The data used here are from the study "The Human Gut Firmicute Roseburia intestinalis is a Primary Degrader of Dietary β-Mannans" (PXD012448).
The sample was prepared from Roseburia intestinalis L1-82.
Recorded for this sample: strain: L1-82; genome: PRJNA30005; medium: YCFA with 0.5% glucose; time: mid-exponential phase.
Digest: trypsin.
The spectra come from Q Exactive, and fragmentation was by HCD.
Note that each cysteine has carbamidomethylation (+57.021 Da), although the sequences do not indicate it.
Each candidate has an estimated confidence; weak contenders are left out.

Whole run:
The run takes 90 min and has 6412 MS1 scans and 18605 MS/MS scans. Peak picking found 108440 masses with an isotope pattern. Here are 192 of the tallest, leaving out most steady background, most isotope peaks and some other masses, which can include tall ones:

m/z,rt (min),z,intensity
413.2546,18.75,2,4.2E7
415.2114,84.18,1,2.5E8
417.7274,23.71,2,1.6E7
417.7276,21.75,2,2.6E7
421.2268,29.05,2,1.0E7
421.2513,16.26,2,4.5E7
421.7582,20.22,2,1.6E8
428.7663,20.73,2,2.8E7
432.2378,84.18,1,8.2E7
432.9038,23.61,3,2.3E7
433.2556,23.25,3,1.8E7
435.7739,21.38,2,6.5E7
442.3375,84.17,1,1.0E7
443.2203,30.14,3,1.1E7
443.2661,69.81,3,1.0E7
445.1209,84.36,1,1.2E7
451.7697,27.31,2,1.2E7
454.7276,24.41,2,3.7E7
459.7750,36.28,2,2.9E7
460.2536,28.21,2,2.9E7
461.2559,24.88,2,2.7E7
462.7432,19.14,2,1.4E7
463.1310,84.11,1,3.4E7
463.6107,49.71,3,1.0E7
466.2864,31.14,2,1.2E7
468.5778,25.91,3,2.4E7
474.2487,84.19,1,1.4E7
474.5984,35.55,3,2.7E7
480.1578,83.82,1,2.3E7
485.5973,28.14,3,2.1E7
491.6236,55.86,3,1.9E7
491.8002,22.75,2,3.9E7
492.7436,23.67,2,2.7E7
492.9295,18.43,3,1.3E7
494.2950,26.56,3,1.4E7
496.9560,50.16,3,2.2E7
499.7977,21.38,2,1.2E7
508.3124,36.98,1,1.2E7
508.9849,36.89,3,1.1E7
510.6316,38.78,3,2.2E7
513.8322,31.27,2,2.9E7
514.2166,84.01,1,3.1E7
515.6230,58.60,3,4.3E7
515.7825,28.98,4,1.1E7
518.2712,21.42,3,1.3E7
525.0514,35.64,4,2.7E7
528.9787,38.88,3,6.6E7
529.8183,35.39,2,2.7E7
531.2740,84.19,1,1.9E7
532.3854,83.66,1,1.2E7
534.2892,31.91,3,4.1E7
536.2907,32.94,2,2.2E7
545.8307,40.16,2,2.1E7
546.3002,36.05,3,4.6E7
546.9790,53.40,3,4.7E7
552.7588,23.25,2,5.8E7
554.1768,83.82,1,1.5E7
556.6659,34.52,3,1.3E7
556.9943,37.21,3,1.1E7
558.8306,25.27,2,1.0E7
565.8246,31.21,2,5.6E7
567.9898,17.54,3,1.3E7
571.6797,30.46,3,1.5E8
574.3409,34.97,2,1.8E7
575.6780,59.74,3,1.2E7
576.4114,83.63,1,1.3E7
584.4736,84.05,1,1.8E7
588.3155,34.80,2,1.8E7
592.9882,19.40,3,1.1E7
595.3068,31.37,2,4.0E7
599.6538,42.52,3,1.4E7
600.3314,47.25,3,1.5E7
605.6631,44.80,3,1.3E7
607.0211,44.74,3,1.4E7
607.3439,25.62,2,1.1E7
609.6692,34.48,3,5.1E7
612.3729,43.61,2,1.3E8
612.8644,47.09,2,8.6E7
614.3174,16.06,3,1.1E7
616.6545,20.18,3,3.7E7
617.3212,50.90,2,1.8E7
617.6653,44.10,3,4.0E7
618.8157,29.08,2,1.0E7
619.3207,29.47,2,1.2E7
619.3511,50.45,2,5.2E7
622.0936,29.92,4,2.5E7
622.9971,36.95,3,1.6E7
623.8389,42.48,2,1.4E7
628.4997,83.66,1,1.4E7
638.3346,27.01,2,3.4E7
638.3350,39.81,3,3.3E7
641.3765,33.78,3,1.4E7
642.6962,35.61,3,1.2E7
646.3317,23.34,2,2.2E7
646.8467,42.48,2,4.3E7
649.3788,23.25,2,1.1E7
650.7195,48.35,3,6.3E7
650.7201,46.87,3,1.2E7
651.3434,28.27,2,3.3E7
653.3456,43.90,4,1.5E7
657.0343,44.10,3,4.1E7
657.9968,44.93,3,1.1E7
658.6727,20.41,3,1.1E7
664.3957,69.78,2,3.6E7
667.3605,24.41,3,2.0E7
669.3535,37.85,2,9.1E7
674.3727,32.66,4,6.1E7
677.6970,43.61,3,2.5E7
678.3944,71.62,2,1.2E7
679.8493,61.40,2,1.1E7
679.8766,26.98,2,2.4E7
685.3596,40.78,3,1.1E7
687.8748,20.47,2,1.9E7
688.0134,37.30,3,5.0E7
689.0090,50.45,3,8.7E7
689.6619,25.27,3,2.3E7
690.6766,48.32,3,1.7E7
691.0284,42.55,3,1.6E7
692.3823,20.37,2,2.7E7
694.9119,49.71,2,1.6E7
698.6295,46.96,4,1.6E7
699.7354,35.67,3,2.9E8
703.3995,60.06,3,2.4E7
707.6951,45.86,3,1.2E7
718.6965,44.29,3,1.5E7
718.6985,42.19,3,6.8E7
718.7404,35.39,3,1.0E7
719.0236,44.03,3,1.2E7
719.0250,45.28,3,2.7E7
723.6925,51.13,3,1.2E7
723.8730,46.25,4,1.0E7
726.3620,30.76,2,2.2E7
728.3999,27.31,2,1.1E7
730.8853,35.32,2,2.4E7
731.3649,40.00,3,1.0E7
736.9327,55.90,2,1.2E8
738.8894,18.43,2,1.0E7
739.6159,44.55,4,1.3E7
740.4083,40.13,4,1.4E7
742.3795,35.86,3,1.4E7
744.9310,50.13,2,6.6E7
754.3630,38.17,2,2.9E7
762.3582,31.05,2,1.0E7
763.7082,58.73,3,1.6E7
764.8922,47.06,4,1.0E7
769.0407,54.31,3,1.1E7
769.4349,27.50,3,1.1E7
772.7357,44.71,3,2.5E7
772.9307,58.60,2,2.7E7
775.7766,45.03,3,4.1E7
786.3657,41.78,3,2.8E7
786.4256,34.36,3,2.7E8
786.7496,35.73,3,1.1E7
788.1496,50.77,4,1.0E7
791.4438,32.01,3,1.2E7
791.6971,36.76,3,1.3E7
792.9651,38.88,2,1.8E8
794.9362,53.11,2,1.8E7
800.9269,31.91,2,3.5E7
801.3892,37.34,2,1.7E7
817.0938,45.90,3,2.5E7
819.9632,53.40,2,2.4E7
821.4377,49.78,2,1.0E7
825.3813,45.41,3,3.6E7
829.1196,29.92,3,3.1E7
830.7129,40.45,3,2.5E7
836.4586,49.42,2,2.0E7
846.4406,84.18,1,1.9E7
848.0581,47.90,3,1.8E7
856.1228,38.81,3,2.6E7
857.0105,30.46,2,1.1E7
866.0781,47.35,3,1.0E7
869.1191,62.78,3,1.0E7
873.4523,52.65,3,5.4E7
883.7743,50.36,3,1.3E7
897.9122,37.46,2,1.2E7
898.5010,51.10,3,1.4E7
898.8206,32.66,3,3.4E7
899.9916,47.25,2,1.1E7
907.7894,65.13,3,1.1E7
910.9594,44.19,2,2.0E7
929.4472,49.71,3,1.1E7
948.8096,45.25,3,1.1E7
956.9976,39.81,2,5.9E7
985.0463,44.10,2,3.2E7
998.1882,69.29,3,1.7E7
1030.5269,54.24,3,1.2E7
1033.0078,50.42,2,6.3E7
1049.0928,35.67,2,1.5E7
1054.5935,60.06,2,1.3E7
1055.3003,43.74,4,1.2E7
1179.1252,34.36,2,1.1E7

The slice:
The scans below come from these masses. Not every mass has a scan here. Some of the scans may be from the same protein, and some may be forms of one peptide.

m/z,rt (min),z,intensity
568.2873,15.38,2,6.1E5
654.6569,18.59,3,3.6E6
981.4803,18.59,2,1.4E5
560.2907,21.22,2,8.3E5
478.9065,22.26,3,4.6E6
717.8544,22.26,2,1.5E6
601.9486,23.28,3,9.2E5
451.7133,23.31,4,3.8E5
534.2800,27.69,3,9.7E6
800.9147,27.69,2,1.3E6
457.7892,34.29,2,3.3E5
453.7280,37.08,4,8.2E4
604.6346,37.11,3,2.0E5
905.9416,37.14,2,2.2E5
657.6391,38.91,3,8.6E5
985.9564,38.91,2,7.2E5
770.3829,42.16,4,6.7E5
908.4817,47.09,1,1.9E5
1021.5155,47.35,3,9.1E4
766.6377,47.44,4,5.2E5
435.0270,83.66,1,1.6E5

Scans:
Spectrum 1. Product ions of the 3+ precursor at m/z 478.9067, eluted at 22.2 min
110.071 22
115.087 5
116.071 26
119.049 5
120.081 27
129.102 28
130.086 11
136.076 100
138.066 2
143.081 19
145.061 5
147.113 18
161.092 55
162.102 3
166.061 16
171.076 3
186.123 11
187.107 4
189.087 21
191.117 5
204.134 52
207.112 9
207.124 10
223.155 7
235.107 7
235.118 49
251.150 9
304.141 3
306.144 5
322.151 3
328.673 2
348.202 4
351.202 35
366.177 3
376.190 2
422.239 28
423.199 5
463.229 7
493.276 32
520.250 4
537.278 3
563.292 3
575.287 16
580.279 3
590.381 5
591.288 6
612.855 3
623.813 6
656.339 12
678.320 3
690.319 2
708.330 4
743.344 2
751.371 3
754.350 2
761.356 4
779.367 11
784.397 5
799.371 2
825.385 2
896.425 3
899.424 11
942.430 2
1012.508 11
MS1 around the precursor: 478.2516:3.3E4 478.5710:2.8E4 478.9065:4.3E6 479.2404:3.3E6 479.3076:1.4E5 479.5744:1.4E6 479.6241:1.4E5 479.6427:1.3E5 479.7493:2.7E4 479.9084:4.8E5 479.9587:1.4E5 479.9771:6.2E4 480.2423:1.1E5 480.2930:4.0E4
Peak annotations: y1 +K = 147.11; y2 +G = 204.13; y3 +F = 351.20; y4 +A = 422.24; y5 +A = 493.28; y6 +Y = 656.34; y6^2 = 328.67; y8 +GA = 784.40; y9 +D = 899.42; y10 +L = 1012.51; y11^2 +H = 575.29; y12^2 +P = 623.81; b2 +TS = 189.09; b4 +PH = 423.20; b7 +LDG = 708.33; b8 +A = 779.37; b9 +Y = 942.43; y1-H2O = 129.10; y1-NH3 = 130.09; y2-H2O = 186.12; y2-NH3 = 187.11; b2-H2O = 171.08; b7-H2O = 690.32; b8-H2O = 761.36; a2 = 161.09; a8 = 751.37; AA-CO internal = 115.09; AA internal = 143.08; AY-CO internal = 207.11; PH-CO internal = 207.12; HL-CO internal = 223.16; AY internal = 235.11; PH internal = 235.12; HL internal = 251.15; SPH-H2O internal = 304.14; AYA internal = 306.14; SPH internal = 322.15; PHL internal = 348.20; HLD internal = 366.18; PHLD internal = 463.23; PHLDG internal = 520.25; PHLDGA internal = 591.29; immonium H = 110.07; immonium F = 120.08; immonium Y = 136.08
Candidate sequences:
  TSPHLDGAYAAFGK - secure

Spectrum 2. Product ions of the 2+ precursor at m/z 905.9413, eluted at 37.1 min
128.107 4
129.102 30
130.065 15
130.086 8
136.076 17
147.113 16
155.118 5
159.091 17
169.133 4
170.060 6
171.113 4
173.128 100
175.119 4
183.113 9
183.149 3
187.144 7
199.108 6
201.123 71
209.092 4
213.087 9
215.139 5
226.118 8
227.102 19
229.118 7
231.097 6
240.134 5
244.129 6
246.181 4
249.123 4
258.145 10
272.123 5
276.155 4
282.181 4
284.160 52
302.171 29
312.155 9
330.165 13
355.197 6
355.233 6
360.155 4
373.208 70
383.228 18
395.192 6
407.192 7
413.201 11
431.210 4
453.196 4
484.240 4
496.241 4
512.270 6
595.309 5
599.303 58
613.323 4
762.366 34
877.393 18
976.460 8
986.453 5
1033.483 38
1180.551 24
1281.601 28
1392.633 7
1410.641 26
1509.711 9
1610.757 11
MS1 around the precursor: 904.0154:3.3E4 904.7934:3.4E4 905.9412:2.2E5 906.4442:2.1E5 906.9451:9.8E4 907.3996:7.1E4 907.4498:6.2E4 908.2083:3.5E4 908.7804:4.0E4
Peak annotations: y1 +K = 147.11; y2 +E = 276.16; y3 +P = 373.21; y5 +PE = 599.30; y6 +Y = 762.37; y7 +D = 877.39; y8 +V = 976.46; y9 +G = 1033.48; y10 +F = 1180.55; y11 +T = 1281.60; y12 +E = 1410.64; y13 +V = 1509.71; y14 +T = 1610.76; b2 +TV = 201.12; b3 +T = 302.17; y1-H2O = 129.10; y1-NH3 = 130.09; y2-H2O = 258.15; y3-H2O = 355.20; y4-H2O = 484.24; y12-H2O = 1392.63; b2-H2O = 183.11; b3-H2O = 284.16; b4-H2O = 383.23; b5-H2O = 512.27; b6-H2O = 613.32; a2 = 173.13; PE-CO internal = 199.11; PE-H2O internal = 209.09; ET-H2O internal = 213.09; PE internal = 227.10; VE internal = 229.12; ET internal = 231.10; TF internal = 249.12; GVD internal = 272.12; TVE-H2O internal = 312.16; TVE internal = 330.17; TVET internal = 431.21; PEPE internal = 453.20; immonium Y = 136.08
Candidate sequences:
  TVTVETFGVDYPEPEK - secure

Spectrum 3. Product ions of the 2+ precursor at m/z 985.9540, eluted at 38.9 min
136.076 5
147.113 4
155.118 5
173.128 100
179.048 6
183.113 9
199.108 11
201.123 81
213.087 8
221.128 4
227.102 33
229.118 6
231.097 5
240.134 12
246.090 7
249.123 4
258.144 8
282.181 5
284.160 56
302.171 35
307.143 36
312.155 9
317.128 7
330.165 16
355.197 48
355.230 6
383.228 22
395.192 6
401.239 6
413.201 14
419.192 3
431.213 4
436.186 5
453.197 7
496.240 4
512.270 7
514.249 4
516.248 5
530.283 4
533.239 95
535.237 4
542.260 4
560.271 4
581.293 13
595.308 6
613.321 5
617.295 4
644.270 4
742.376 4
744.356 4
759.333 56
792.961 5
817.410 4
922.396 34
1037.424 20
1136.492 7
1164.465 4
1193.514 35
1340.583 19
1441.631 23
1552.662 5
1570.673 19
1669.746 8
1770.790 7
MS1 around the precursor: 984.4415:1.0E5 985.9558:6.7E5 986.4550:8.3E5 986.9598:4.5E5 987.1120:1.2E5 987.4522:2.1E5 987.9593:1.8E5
Compared with scan 2, the neutral mass is about 160.03 Da heavier. The peaks in common include that scan's b2 and b3. Moved by the same mass: that scan's y1 to 307.14 (y2 here), y2 to 436.19 (y3 here), y3 to 533.24 (y4 here), y5 to 759.33 (y6 here), y6 to 922.40 (y7 here).
Peak annotations: y1 +C = 179.05; y2 +K = 307.14; y3 +E = 436.19; y4 +P = 533.24; y6 +PE = 759.33; y7 +Y = 922.40; y8 +D = 1037.42; y9 +V = 1136.49; y10 +G = 1193.51; y11 +F = 1340.58; y12 +T = 1441.63; y13 +E = 1570.67; y14 +V = 1669.75; y15 +T = 1770.79; b2 +TV = 201.12; b3 +T = 302.17; b4 +V = 401.24; b5 +E = 530.28; y5-H2O = 644.27; y13-H2O = 1552.66; b2-H2O = 183.11; b3-H2O = 284.16; b4-H2O = 383.23; b5-H2O = 512.27; b6-H2O = 613.32; b8-H2O = 817.41; a2 = 173.13; PE-CO internal = 199.11; ET-H2O internal = 213.09; TF-CO internal = 221.13; PE internal = 227.10; VE internal = 229.12; ET internal = 231.10; EK-H2O internal = 240.13; TF internal = 249.12; EK internal = 258.14; TVE-H2O internal = 312.16; TVE internal = 330.17; PEK internal = 355.20; FGVD internal = 419.19; TVET internal = 431.21; PEPE internal = 453.20; PEPEK internal = 581.29; immonium Y = 136.08
Candidate sequences:
  TVTVETFGVDYPEPEKC - secure

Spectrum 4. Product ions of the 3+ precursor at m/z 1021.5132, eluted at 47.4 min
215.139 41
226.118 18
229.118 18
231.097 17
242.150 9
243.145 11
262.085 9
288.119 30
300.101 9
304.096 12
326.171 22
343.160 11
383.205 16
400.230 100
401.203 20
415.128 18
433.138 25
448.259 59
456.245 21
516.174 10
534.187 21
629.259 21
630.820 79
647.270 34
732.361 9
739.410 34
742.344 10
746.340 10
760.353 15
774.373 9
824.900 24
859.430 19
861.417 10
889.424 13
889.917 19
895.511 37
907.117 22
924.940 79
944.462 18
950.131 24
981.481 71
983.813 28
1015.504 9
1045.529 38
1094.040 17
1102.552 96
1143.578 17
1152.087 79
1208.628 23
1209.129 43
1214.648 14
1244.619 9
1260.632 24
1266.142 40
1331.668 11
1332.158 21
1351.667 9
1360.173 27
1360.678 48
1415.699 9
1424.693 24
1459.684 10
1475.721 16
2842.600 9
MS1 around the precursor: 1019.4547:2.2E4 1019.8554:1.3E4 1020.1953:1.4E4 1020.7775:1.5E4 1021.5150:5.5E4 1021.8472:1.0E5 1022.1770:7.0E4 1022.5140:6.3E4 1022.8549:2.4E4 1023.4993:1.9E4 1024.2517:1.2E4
Peak annotations: y3 +PQR = 400.23; y6 +PLE = 739.41; y7 +R = 895.51; y7^2 = 448.26; y10 +YSD = 1260.63; y10^2 = 630.82; y13^2 +ATD = 774.37; y14^2 +T = 824.90; y15^2 +E = 889.42; y16^2 +A = 924.94; y17^2 +I = 981.48; y18^2 +K = 1045.53; y19^2 +N = 1102.55; y20^2 +V = 1152.09; y21^2 +I = 1208.63; y22^2 +D = 1266.14; y23^2 +M = 1331.67; y24^2 +G = 1360.17; y24^3 = 907.12; y25^2 +E = 1424.69; y25^3 = 950.13; y26^3 +T = 983.81; b2 +IT = 215.14; b4 +EG = 401.20; b6 +MD = 647.27; b7 +I = 760.35; b8 +V = 859.43; b11 +NKI = 1214.65; b24^2 = 1332.16; y3-NH3 = 383.21; y12-NH3 = 1459.68; y19-NH3^2 = 1094.04; y20-NH3^2 = 1143.58; y24-NH3^2 = 1351.67; y25-H2O^2 = 1415.70; b3-H2O = 326.17; b6-H2O = 629.26; b7-H2O = 742.34; a7 = 732.36; prec-H2O^3 = 1015.50; PQ internal = 226.12; DI internal = 229.12; TE internal = 231.10; NK internal = 243.15; TEG internal = 288.12; GMD internal = 304.10; EGMD internal = 433.14; y21^2 isotope = 1209.13; y24^2 isotope = 1360.68
Candidate sequences:
  ITEGMDIVNKIAETATDYSDRPLEPQR - secure

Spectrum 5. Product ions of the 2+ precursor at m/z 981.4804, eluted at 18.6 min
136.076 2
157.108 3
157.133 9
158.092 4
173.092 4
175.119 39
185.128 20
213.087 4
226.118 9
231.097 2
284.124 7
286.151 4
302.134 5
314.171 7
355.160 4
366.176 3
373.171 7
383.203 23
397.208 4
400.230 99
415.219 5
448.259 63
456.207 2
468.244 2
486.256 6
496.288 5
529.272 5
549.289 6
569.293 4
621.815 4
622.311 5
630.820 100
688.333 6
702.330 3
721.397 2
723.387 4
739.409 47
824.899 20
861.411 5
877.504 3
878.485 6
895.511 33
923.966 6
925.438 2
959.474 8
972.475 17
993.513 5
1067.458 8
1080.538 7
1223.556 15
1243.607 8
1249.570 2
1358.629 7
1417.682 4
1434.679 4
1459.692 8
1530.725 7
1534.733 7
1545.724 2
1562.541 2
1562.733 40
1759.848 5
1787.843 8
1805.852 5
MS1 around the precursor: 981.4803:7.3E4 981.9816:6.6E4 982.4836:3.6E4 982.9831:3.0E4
Against scan 4, the neutral mass is about 1100.57 Da lighter. Recurring here: scan 4's y3, y6, y7, y10^2 and y14^2.
Peak annotations: y1 +R = 175.12; y3 +PQ = 400.23; y4 +E = 529.27; y6 +PL = 739.41; y7 +R = 895.51; y9^2 +SD = 549.29; y10^2 +Y = 630.82; y11^2 +D = 688.33; y14^2 +TAT = 824.90; b2 +IA = 185.13; b3 +E = 314.17; b4 +T = 415.22; b5 +A = 486.26; b7 +TD = 702.33; b10 +YSD = 1067.46; b11 +R = 1223.56; b14 +PLE = 1562.73; b16 +PQ = 1787.84; y1-H2O = 157.11; y1-NH3 = 158.09; y2-NH3 = 286.15; y3-NH3 = 383.20; y6-H2O = 721.40; y7-H2O = 877.50; y7-NH3 = 878.49; y8-NH3 = 993.51; y9-NH3 = 1080.54; y10-NH3 = 1243.61; y10-H2O^2 = 621.82; y10-NH3^2 = 622.31; y11-NH3 = 1358.63; y12-NH3 = 1459.69; y13-NH3 = 1530.73; b4-H2O = 397.21; b5-H2O = 468.24; b6-H2O = 569.29; a2 = 157.13; a14 = 1534.73; a16 = 1759.85; prec-H2O^2 = 972.48; TA internal = 173.09; ET-H2O internal = 213.09; PQ internal = 226.12; ET internal = 231.10; AET-H2O internal = 284.12; AET internal = 302.13; EPQ internal = 355.16; AETA internal = 373.17; RPLE internal = 496.29; immonium Y = 136.08
Candidate sequences:
  IAETATDYSDRPLEPQR - secure

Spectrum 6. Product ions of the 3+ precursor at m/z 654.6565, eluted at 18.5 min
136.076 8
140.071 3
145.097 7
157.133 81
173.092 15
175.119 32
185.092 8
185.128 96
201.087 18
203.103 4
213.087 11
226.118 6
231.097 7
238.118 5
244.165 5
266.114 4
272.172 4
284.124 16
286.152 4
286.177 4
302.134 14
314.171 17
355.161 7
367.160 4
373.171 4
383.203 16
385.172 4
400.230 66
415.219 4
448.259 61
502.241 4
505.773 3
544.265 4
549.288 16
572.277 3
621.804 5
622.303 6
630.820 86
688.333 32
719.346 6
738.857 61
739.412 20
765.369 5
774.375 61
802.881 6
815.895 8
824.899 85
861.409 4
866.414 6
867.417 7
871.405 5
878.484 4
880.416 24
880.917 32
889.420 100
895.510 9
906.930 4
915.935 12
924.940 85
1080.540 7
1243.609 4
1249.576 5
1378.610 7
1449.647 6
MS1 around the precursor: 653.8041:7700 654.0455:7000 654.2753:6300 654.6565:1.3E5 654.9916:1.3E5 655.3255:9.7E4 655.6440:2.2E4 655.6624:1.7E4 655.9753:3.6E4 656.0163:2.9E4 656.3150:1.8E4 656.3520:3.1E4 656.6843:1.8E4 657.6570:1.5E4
The same neutral mass as scan 5, at another charge and at about the same time. Shared peaks include scan 5's y1, y3, y6, y7, y9^2, y10^2, y11^2 and y14^2.
Peak annotations: y1 +R = 175.12; y3 +PQ = 400.23; y6 +PLE = 739.41; y7 +R = 895.51; y7^2 = 448.26; y8^2 +D = 505.77; y9^2 +S = 549.29; y10^2 +Y = 630.82; y11^2 +D = 688.33; y12^2 +T = 738.86; y13^2 +A = 774.38; y14^2 +T = 824.90; y15^2 +E = 889.42; y16^2 +A = 924.94; b2 +IA = 185.13; b3 +E = 314.17; b4 +T = 415.22; y2-NH3 = 286.15; y3-NH3 = 383.20; y7-NH3 = 878.48; y9-NH3 = 1080.54; y10-NH3 = 1243.61; y10-NH3^2 = 622.30; y13-H2O^2 = 765.37; y14-H2O^2 = 815.90; y15-H2O^2 = 880.42; y16-H2O^2 = 915.94; a2 = 157.13; a3 = 286.18; TA-CO internal = 145.10; TA internal = 173.09; AE internal = 201.09; ET-CO internal = 203.10; ET-H2O internal = 213.09; PQ internal = 226.12; ET internal = 231.10; AET-H2O internal = 284.12; AET internal = 302.13; EPQ internal = 355.16; AETA internal = 373.17; immonium Y = 136.08; y15-H2O^2 isotope = 880.92
Candidate sequences:
  IAETATDYSDRPLEPQR - secure

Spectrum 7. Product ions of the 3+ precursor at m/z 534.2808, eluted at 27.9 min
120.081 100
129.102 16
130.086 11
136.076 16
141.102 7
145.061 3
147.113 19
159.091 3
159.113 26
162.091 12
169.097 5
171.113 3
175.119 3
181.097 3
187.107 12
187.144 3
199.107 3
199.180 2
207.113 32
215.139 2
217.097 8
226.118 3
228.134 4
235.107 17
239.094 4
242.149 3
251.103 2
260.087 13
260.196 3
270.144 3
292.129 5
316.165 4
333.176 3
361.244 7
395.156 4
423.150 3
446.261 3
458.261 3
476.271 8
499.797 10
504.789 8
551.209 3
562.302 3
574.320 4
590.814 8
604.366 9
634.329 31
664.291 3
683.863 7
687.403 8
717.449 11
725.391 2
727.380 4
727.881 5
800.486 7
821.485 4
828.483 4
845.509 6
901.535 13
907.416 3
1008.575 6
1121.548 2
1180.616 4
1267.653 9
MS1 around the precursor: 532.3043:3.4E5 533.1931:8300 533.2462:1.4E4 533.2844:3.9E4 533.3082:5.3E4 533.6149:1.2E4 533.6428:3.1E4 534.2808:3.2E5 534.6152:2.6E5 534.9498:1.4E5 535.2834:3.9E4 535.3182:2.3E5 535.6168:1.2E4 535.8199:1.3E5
Peak annotations: y1 +R = 175.12; y10 = 1180.62; y10^2 = 590.81; y11 +S = 1267.65; y11^2 = 634.33; y12^2 +V = 683.86; y13^2 +S = 727.38; b2 +FS = 235.11; b2-H2O = 217.10; b3-H2O = 316.17; a2 = 207.11; SV-CO internal = 159.11; SV-H2O internal = 169.10; SV internal = 187.11; immonium F = 120.08; y13^2 isotope = 727.88
Candidate sequences:
  FSVSESKVKSSLM[+15.9949]R - uncertain

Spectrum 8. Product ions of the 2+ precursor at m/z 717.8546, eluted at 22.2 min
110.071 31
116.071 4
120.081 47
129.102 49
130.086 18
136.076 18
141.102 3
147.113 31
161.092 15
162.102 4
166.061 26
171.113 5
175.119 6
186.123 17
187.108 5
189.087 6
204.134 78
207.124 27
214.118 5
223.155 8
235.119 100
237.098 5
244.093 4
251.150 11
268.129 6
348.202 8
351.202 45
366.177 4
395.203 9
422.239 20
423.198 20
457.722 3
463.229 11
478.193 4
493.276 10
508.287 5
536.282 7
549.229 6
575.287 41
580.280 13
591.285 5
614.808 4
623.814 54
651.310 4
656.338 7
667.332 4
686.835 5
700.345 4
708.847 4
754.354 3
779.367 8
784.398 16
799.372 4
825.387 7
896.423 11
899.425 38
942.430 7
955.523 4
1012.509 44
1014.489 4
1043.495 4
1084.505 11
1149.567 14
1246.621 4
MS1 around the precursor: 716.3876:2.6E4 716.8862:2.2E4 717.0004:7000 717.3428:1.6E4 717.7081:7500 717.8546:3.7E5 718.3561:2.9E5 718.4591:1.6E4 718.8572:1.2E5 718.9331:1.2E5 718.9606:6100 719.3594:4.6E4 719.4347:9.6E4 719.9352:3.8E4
The same neutral mass as scan 1, in a different charge state and at about the same time. Shared peaks include scan 1's y4, y5, y6, y8, y9, y10, y11^2 and y12^2.
Peak annotations: y1 +K = 147.11; y2 +G = 204.13; y3 +F = 351.20; y4 +A = 422.24; y5 +A = 493.28; y6 +Y = 656.34; y8 +GA = 784.40; y9 +D = 899.43; y10 +L = 1012.51; y11 +H = 1149.57; y11^2 = 575.29; y12 +P = 1246.62; y12^2 = 623.81; y13^2 +S = 667.33; b2 +TS = 189.09; b4 +PH = 423.20; b5 +L = 536.28; b6 +D = 651.31; b8 +GA = 779.37; b9 +Y = 942.43; b11 +AA = 1084.51; y1-H2O = 129.10; y1-NH3 = 130.09; y2-H2O = 186.12; y2-NH3 = 187.11; y12-H2O^2 = 614.81; b3-H2O = 268.13; a2 = 161.09; a4 = 395.20; a5 = 508.29; prec-H2O^2 = 708.85; PH-CO internal = 207.12; HL-CO internal = 223.16; PH internal = 235.12; DGA internal = 244.09; HL internal = 251.15; PHL internal = 348.20; HLD internal = 366.18; PHLD internal = 463.23; PHLDGA internal = 591.29; immonium H = 110.07; immonium F = 120.08; immonium Y = 136.08
Candidate sequences:
  TSPHLDGAYAAFGK - secure

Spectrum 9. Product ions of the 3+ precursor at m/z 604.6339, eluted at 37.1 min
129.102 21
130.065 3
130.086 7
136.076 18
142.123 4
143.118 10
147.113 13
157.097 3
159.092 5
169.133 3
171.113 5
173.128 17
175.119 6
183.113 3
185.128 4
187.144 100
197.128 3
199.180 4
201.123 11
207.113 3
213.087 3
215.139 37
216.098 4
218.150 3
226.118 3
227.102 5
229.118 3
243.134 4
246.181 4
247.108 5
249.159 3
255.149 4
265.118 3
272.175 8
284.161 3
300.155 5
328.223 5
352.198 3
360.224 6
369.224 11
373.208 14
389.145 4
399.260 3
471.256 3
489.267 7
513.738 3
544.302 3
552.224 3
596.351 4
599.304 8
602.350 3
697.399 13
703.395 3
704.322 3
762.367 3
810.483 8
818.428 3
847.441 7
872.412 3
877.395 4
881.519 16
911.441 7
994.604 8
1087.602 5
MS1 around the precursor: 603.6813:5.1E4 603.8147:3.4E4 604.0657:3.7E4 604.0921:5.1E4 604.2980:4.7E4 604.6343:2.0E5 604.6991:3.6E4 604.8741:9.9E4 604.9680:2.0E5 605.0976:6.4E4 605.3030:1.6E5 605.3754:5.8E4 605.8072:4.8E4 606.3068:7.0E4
Peak annotations: y1 +K = 147.11; y3 +PE = 373.21; y5 +PE = 599.30; y5^2 = 300.16; y6 +Y = 762.37; y7 +D = 877.40; b2 +TV = 201.12; y1-H2O = 129.10; y1-NH3 = 130.09; b2-H2O = 183.11; b3-H2O = 284.16; a2 = 173.13; immonium Y = 136.08
Candidate sequences:
  TVTVETFGVDYPEPEK at M+1 - probable

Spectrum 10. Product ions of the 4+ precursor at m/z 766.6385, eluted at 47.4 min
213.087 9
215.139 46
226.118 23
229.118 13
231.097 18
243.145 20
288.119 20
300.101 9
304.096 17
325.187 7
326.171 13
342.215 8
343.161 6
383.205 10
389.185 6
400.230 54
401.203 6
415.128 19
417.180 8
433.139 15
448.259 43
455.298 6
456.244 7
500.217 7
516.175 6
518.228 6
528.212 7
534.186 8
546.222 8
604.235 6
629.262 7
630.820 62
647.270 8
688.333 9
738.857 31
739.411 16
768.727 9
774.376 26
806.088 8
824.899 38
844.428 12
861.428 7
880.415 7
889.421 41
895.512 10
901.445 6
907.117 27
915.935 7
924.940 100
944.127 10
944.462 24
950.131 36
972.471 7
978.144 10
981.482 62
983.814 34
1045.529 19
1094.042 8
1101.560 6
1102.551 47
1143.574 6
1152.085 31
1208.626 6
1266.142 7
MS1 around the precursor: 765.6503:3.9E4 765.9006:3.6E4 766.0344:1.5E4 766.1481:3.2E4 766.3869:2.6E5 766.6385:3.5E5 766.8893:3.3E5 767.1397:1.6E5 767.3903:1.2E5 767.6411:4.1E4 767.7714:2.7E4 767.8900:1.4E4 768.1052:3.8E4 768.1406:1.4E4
Peak annotations: y3 +PQR = 400.23; y6 +PLE = 739.41; y7 +R = 895.51; y7^2 = 448.26; y10^2 +YSD = 630.82; y11^2 +D = 688.33; y12^2 +T = 738.86; y13^2 +A = 774.38; y14^2 +T = 824.90; y15^2 +E = 889.42; y16^2 +A = 924.94; y17^2 +I = 981.48; y18^2 +K = 1045.53; y19^2 +N = 1102.55; y20^2 +V = 1152.09; y21^2 +I = 1208.63; y21^3 = 806.09; y22^2 +D = 1266.14; y24^3 +GM = 907.12; y25^3 +E = 950.13; y26^3 +T = 983.81; b2 +IT = 215.14; b4 +EG = 401.20; b6 +MD = 647.27; b10 = 1101.56; b16^2 = 844.43; y3-NH3 = 383.21; y15-H2O^2 = 880.42; y16-H2O^2 = 915.94; y17-H2O^2 = 972.47; y19-NH3^2 = 1094.04; y20-NH3^2 = 1143.57; b3-H2O = 326.17; b6-H2O = 629.26; TE-H2O internal = 213.09; PQ internal = 226.12; DI internal = 229.12; TE internal = 231.10; NK internal = 243.15; TEG internal = 288.12; GMD internal = 304.10; VNK internal = 342.22; GMDI internal = 417.18; EGMD internal = 433.14; IVNK internal = 455.30
Candidate sequences:
  ITEGMDIVNKIAETATDYSDRPLEPQR at M+1 - secure

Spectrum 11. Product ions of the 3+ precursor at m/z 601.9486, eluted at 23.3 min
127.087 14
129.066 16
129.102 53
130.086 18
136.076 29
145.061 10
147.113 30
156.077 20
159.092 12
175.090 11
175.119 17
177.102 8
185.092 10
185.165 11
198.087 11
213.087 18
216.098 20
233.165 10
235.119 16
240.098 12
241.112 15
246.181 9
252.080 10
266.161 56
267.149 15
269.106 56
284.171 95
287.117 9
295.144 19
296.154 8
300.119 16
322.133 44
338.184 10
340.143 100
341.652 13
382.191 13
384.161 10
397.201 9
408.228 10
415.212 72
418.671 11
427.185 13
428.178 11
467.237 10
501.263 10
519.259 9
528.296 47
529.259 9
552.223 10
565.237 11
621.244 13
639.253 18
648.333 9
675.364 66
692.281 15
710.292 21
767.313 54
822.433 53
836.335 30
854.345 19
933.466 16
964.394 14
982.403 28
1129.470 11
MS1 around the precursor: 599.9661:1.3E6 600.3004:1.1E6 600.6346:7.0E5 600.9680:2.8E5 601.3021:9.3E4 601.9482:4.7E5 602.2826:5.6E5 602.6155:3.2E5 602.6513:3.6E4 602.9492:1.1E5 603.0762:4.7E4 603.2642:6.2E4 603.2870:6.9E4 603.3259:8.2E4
Peak annotations: y1 +K = 147.11; y2 +H = 284.17; y3 +M = 415.21; y4 +I = 528.30; y5 +F = 675.36; y5^2 = 338.18; y6 +F = 822.43; b3 +AMH = 340.14; b5 +PD = 552.22; b6 +S = 639.25; b7 +A = 710.29; b8 +G = 767.31; b8^2 = 384.16; b9 +S = 854.35; b10 +Q = 982.40; b11 +F = 1129.47; b11^2 = 565.24; y1-H2O = 129.10; y1-NH3 = 130.09; y2-H2O = 266.16; y3-H2O = 397.20; y7-NH3 = 933.47; y7-NH3^2 = 467.24; b3-H2O = 322.13; b6-H2O = 621.24; b7-H2O = 692.28; b9-H2O = 836.34; b9-H2O^2 = 418.67; b10-H2O = 964.39; a2 = 175.09; AG internal = 129.07; GS internal = 145.06; PD-CO internal = 185.09; SQ-H2O internal = 198.09; PD internal = 213.09; SQ internal = 216.10; HP internal = 235.12; MH-CO internal = 241.11; FF-CO internal = 267.15; MH internal = 269.11; FF internal = 295.14; PDS internal = 300.12; IMH internal = 382.19; FFI internal = 408.23; PDSAG internal = 428.18; FIMH internal = 529.26
Candidate sequences:
  AMHPDSAGSQFFIMHK - secure

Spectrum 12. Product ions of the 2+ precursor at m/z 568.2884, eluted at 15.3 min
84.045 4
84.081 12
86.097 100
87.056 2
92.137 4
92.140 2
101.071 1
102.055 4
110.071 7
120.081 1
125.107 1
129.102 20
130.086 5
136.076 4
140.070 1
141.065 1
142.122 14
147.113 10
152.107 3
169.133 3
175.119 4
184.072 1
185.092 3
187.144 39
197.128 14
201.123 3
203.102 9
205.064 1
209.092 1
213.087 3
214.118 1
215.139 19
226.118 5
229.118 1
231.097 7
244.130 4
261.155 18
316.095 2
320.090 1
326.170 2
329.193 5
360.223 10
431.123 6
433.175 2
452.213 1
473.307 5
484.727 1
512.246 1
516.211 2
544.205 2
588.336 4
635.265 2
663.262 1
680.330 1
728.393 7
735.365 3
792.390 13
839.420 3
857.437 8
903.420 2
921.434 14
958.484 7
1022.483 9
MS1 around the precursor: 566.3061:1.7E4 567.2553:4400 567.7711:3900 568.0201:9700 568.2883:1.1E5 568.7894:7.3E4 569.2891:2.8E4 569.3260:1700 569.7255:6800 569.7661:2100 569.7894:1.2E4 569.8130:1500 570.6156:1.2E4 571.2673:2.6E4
Peak annotations: y1 +K = 147.11; y2 +N = 261.16; y3 +V = 360.22; y4 +I = 473.31; y5 +D = 588.34; y6 +M[+15.9949] = 735.37; y7 +G = 792.39; y8 +E = 921.43; y9 +T = 1022.48; b2 +IT = 215.14; b6 = 663.26; y1-H2O = 129.10; y1-NH3 = 130.09; y2-NH3 = 244.13; y7-CH4SO = 728.39; y8-CH4SO = 857.44; y8-H2O = 903.42; y8-H2O^2 = 452.21; y9-CH4SO = 958.48; b2-H2O = 197.13; b3-H2O = 326.17; a2 = 187.14; DI-CO internal = 201.12; TE-CO internal = 203.10; GM[+15.9949] internal = 205.06; TE-H2O internal = 213.09; VN internal = 214.12; DI internal = 229.12; TE internal = 231.10; GM[+15.9949]D internal = 320.09; GM[+15.9949]DI internal = 433.18; immonium E-H2O = 84.05; immonium K-NH3 = 84.08; immonium L/I = 86.10; immonium N = 87.06; immonium E = 102.06
Candidate sequences:
  ITEGM[+15.9949]DIVNK - secure

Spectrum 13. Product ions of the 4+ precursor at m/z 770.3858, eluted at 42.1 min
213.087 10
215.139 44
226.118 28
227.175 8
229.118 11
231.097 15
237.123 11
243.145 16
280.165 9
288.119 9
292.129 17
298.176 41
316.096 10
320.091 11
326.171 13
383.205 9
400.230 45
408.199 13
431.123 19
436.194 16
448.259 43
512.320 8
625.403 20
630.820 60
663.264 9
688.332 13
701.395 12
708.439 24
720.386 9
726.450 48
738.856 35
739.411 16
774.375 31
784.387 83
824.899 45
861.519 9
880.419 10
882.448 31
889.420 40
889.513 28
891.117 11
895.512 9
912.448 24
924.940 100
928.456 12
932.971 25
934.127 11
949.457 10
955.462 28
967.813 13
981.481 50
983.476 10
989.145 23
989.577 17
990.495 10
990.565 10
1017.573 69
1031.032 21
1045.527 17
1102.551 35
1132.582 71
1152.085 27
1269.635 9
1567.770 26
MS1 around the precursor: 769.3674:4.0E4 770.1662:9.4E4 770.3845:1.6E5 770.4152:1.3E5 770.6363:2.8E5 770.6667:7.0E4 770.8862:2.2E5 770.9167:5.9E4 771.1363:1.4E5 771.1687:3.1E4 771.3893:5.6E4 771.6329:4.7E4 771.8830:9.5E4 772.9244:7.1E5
Compared with scan 4, this peptide measures about 16.00 Da heavier. The peaks in common include that scan's y13^2, y14^2, y15^2, y16^2, y17^2, y18^2, y19^2 and y20^2. Shifted by that mass, divided by the ion's charge: that scan's b6 to 663.26, y24^3 to 912.45, y25^3 to 955.46, y26^3 to 989.15.
Peak annotations: y3 +PQR = 400.23; y6 +PLE = 739.41; y7 +R = 895.51; y7^2 = 448.26; y10^2 +YSD = 630.82; y11^2 +D = 688.33; y12^2 +T = 738.86; y13^2 +A = 774.38; y14^2 +T = 824.90; y15^2 +E = 889.42; y16^2 +A = 924.94; y17^2 +I = 981.48; y18^2 +K = 1045.53; y19^2 +N = 1102.55; y20^2 +V = 1152.09; y24^3 = 912.45; y25^3 +E = 955.46; y26^3 +T = 989.15; b2 +IT = 215.14; b6 = 663.26; y3-NH3 = 383.21; y15-H2O^2 = 880.42; b3-H2O = 326.17; TE-H2O internal = 213.09; PQ internal = 226.12; DI internal = 229.12; TE internal = 231.10; NK internal = 243.15; TEG internal = 288.12; GM[+15.9949]D internal = 320.09
Candidate sequences:
  ITEGM[+15.9949]DIVNKIAETATDYSDRPLEPQR - secure
Likely co-fragmented peptide: IREILTYQPVTPVPNSHPSVEGIFMPR/4 at m/z 770.16, with b4 = 512.32; b5 = 625.40; y6 = 720.39; b6 = 726.45; b7 = 889.51; b8 = 1017.57; y10 = 1132.58; y11 = 1269.64; y14 = 1567.77

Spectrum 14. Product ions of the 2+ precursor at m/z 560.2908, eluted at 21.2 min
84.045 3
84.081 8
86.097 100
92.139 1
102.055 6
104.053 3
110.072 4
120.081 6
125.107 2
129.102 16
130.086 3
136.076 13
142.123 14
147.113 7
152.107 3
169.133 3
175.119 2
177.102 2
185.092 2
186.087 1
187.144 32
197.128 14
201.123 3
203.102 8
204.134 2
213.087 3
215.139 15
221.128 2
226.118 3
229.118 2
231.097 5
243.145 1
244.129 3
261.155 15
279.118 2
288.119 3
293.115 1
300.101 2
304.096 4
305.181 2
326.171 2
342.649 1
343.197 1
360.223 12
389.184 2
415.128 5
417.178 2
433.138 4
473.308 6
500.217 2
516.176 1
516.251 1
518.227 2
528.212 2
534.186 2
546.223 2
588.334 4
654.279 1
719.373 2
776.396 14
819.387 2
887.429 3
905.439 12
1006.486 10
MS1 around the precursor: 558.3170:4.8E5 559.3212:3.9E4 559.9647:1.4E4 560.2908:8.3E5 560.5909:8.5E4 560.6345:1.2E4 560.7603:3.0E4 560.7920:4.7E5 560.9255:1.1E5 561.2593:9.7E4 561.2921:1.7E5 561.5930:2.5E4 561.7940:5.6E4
Compared with scan 12, the neutral mass is about 16.00 Da lighter. Shared peaks include scan 12's b2, y1, y2, y3, y4 and y5. Shifted by that mass: that scan's y6 to 719.37, y7 to 776.40, y8 to 905.44, y9 to 1006.49.
Peak annotations: y1 +K = 147.11; y2 +N = 261.16; y3 +V = 360.22; y4 +I = 473.31; y5 +D = 588.33; y6 +M = 719.37; y7 +G = 776.40; y8 +E = 905.44; y9 +T = 1006.49; b2 +IT = 215.14; y1-H2O = 129.10; y1-NH3 = 130.09; y2-H2O = 243.15; y2-NH3 = 244.13; y3-NH3 = 343.20; y8-H2O = 887.43; b2-H2O = 197.13; b3-H2O = 326.17; a2 = 187.14; DI-CO internal = 201.12; TE-CO internal = 203.10; TE-H2O internal = 213.09; DI internal = 229.12; TE internal = 231.10; TEG internal = 288.12; GMD internal = 304.10; GMDI internal = 417.18; EGMD internal = 433.14; immonium E-H2O = 84.05; immonium K-NH3 = 84.08; immonium L/I = 86.10; immonium E = 102.06; immonium M = 104.05
Candidate sequences:
  ITEGMDIVNK - secure

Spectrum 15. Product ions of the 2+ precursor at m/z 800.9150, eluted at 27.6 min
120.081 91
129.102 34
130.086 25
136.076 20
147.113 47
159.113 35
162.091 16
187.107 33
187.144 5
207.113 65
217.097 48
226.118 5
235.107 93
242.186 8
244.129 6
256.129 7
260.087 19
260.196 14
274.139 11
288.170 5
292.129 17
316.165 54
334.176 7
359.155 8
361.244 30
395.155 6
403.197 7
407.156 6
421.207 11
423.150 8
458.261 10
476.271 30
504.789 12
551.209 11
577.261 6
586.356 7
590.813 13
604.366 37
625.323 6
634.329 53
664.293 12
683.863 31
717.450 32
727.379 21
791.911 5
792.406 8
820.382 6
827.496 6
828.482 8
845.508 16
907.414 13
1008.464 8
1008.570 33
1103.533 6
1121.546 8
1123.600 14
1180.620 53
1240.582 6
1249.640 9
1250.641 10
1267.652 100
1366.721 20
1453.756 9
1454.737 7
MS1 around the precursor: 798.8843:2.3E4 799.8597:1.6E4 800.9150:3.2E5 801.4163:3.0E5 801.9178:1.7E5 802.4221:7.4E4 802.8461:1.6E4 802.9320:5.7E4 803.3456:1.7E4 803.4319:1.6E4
Peak annotations: -
Candidate sequences: no peptide assigned

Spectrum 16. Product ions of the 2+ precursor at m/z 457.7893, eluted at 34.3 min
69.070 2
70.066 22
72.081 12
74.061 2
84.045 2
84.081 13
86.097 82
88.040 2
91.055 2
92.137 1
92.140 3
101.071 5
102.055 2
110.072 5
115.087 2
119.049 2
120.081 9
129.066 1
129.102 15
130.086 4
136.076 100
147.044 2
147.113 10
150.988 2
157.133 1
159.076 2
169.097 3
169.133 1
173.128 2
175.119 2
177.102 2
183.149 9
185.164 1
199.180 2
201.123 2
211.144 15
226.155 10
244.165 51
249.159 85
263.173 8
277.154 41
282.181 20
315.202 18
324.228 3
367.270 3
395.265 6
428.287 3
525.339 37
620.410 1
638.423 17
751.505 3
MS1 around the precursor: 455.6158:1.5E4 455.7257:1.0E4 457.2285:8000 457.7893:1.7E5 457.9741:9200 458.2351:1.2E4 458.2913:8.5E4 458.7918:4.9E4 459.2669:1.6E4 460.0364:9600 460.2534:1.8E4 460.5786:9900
Peak annotations: y1 +K = 147.11; y2 +P = 244.17; y3 +A = 315.20; y4 +L = 428.29; y5 +P = 525.34; y5^2 = 263.17; y6 +I = 638.42; y7 +L = 751.51; b2 +YL = 277.15; y1-H2O = 129.10; y1-NH3 = 130.09; y2-H2O = 226.16; a2 = 249.16; AP internal = 169.10; IP-CO internal = 183.15; IP internal = 211.14; PLA internal = 282.18; LIP internal = 324.23; IPLA internal = 395.27; immonium P = 70.07; immonium K-NH3 = 84.08; immonium L/I = 86.10; immonium Y = 136.08
Candidate sequences:
  YLIPLAPK - secure

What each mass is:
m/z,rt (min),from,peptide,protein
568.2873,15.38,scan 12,ITEGM[+15.9949]DIVNK,ppiB
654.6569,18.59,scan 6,IAETATDYSDRPLEPQR,ppiB
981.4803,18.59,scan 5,IAETATDYSDRPLEPQR,ppiB
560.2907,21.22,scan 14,ITEGMDIVNK,ppiB
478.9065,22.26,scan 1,TSPHLDGAYAAFGK,ppiB
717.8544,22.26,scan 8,TSPHLDGAYAAFGK,ppiB
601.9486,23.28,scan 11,AMHPDSAGSQFFIMHK,ppiB
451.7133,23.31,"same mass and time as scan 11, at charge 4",AMHPDSAGSQFFIMHK,ppiB
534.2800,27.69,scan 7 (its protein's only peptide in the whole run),FSVSESKVKSSLM[+15.9949]R (only a guess),"RNA polymerase sigma factor, sigma-70 family (C7G739), if the peptide is right (rests on one peptide)"
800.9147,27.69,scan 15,unlabelled,-
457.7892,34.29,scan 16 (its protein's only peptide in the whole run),YLIPLAPK,Adenylate cyclase (C7G7B5) (rests on one peptide)
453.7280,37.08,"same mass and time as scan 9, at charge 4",TVTVETFGVDYPEPEK at M+1,ppiB
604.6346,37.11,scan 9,TVTVETFGVDYPEPEK at M+1,ppiB
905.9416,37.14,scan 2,TVTVETFGVDYPEPEK,ppiB
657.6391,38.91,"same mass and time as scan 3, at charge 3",TVTVETFGVDYPEPEKC,ppiB
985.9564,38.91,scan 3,TVTVETFGVDYPEPEKC,ppiB
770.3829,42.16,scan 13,ITEGM[+15.9949]DIVNKIAETATDYSDRPLEPQR,ppiB
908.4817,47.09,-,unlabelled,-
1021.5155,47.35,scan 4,ITEGMDIVNKIAETATDYSDRPLEPQR,ppiB
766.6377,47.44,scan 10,ITEGMDIVNKIAETATDYSDRPLEPQR at M+1,ppiB
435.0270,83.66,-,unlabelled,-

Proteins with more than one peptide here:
- Scans 1, 2, 3, 4, 5, 6, 8, 9, 10, 11, 12, 13 and 14: 7 peptides of Peptidyl-prolyl cis-trans isomerase (ppiB, C7G6M5). These scans cover residues 97-153 and 156-172 of its 172 residues.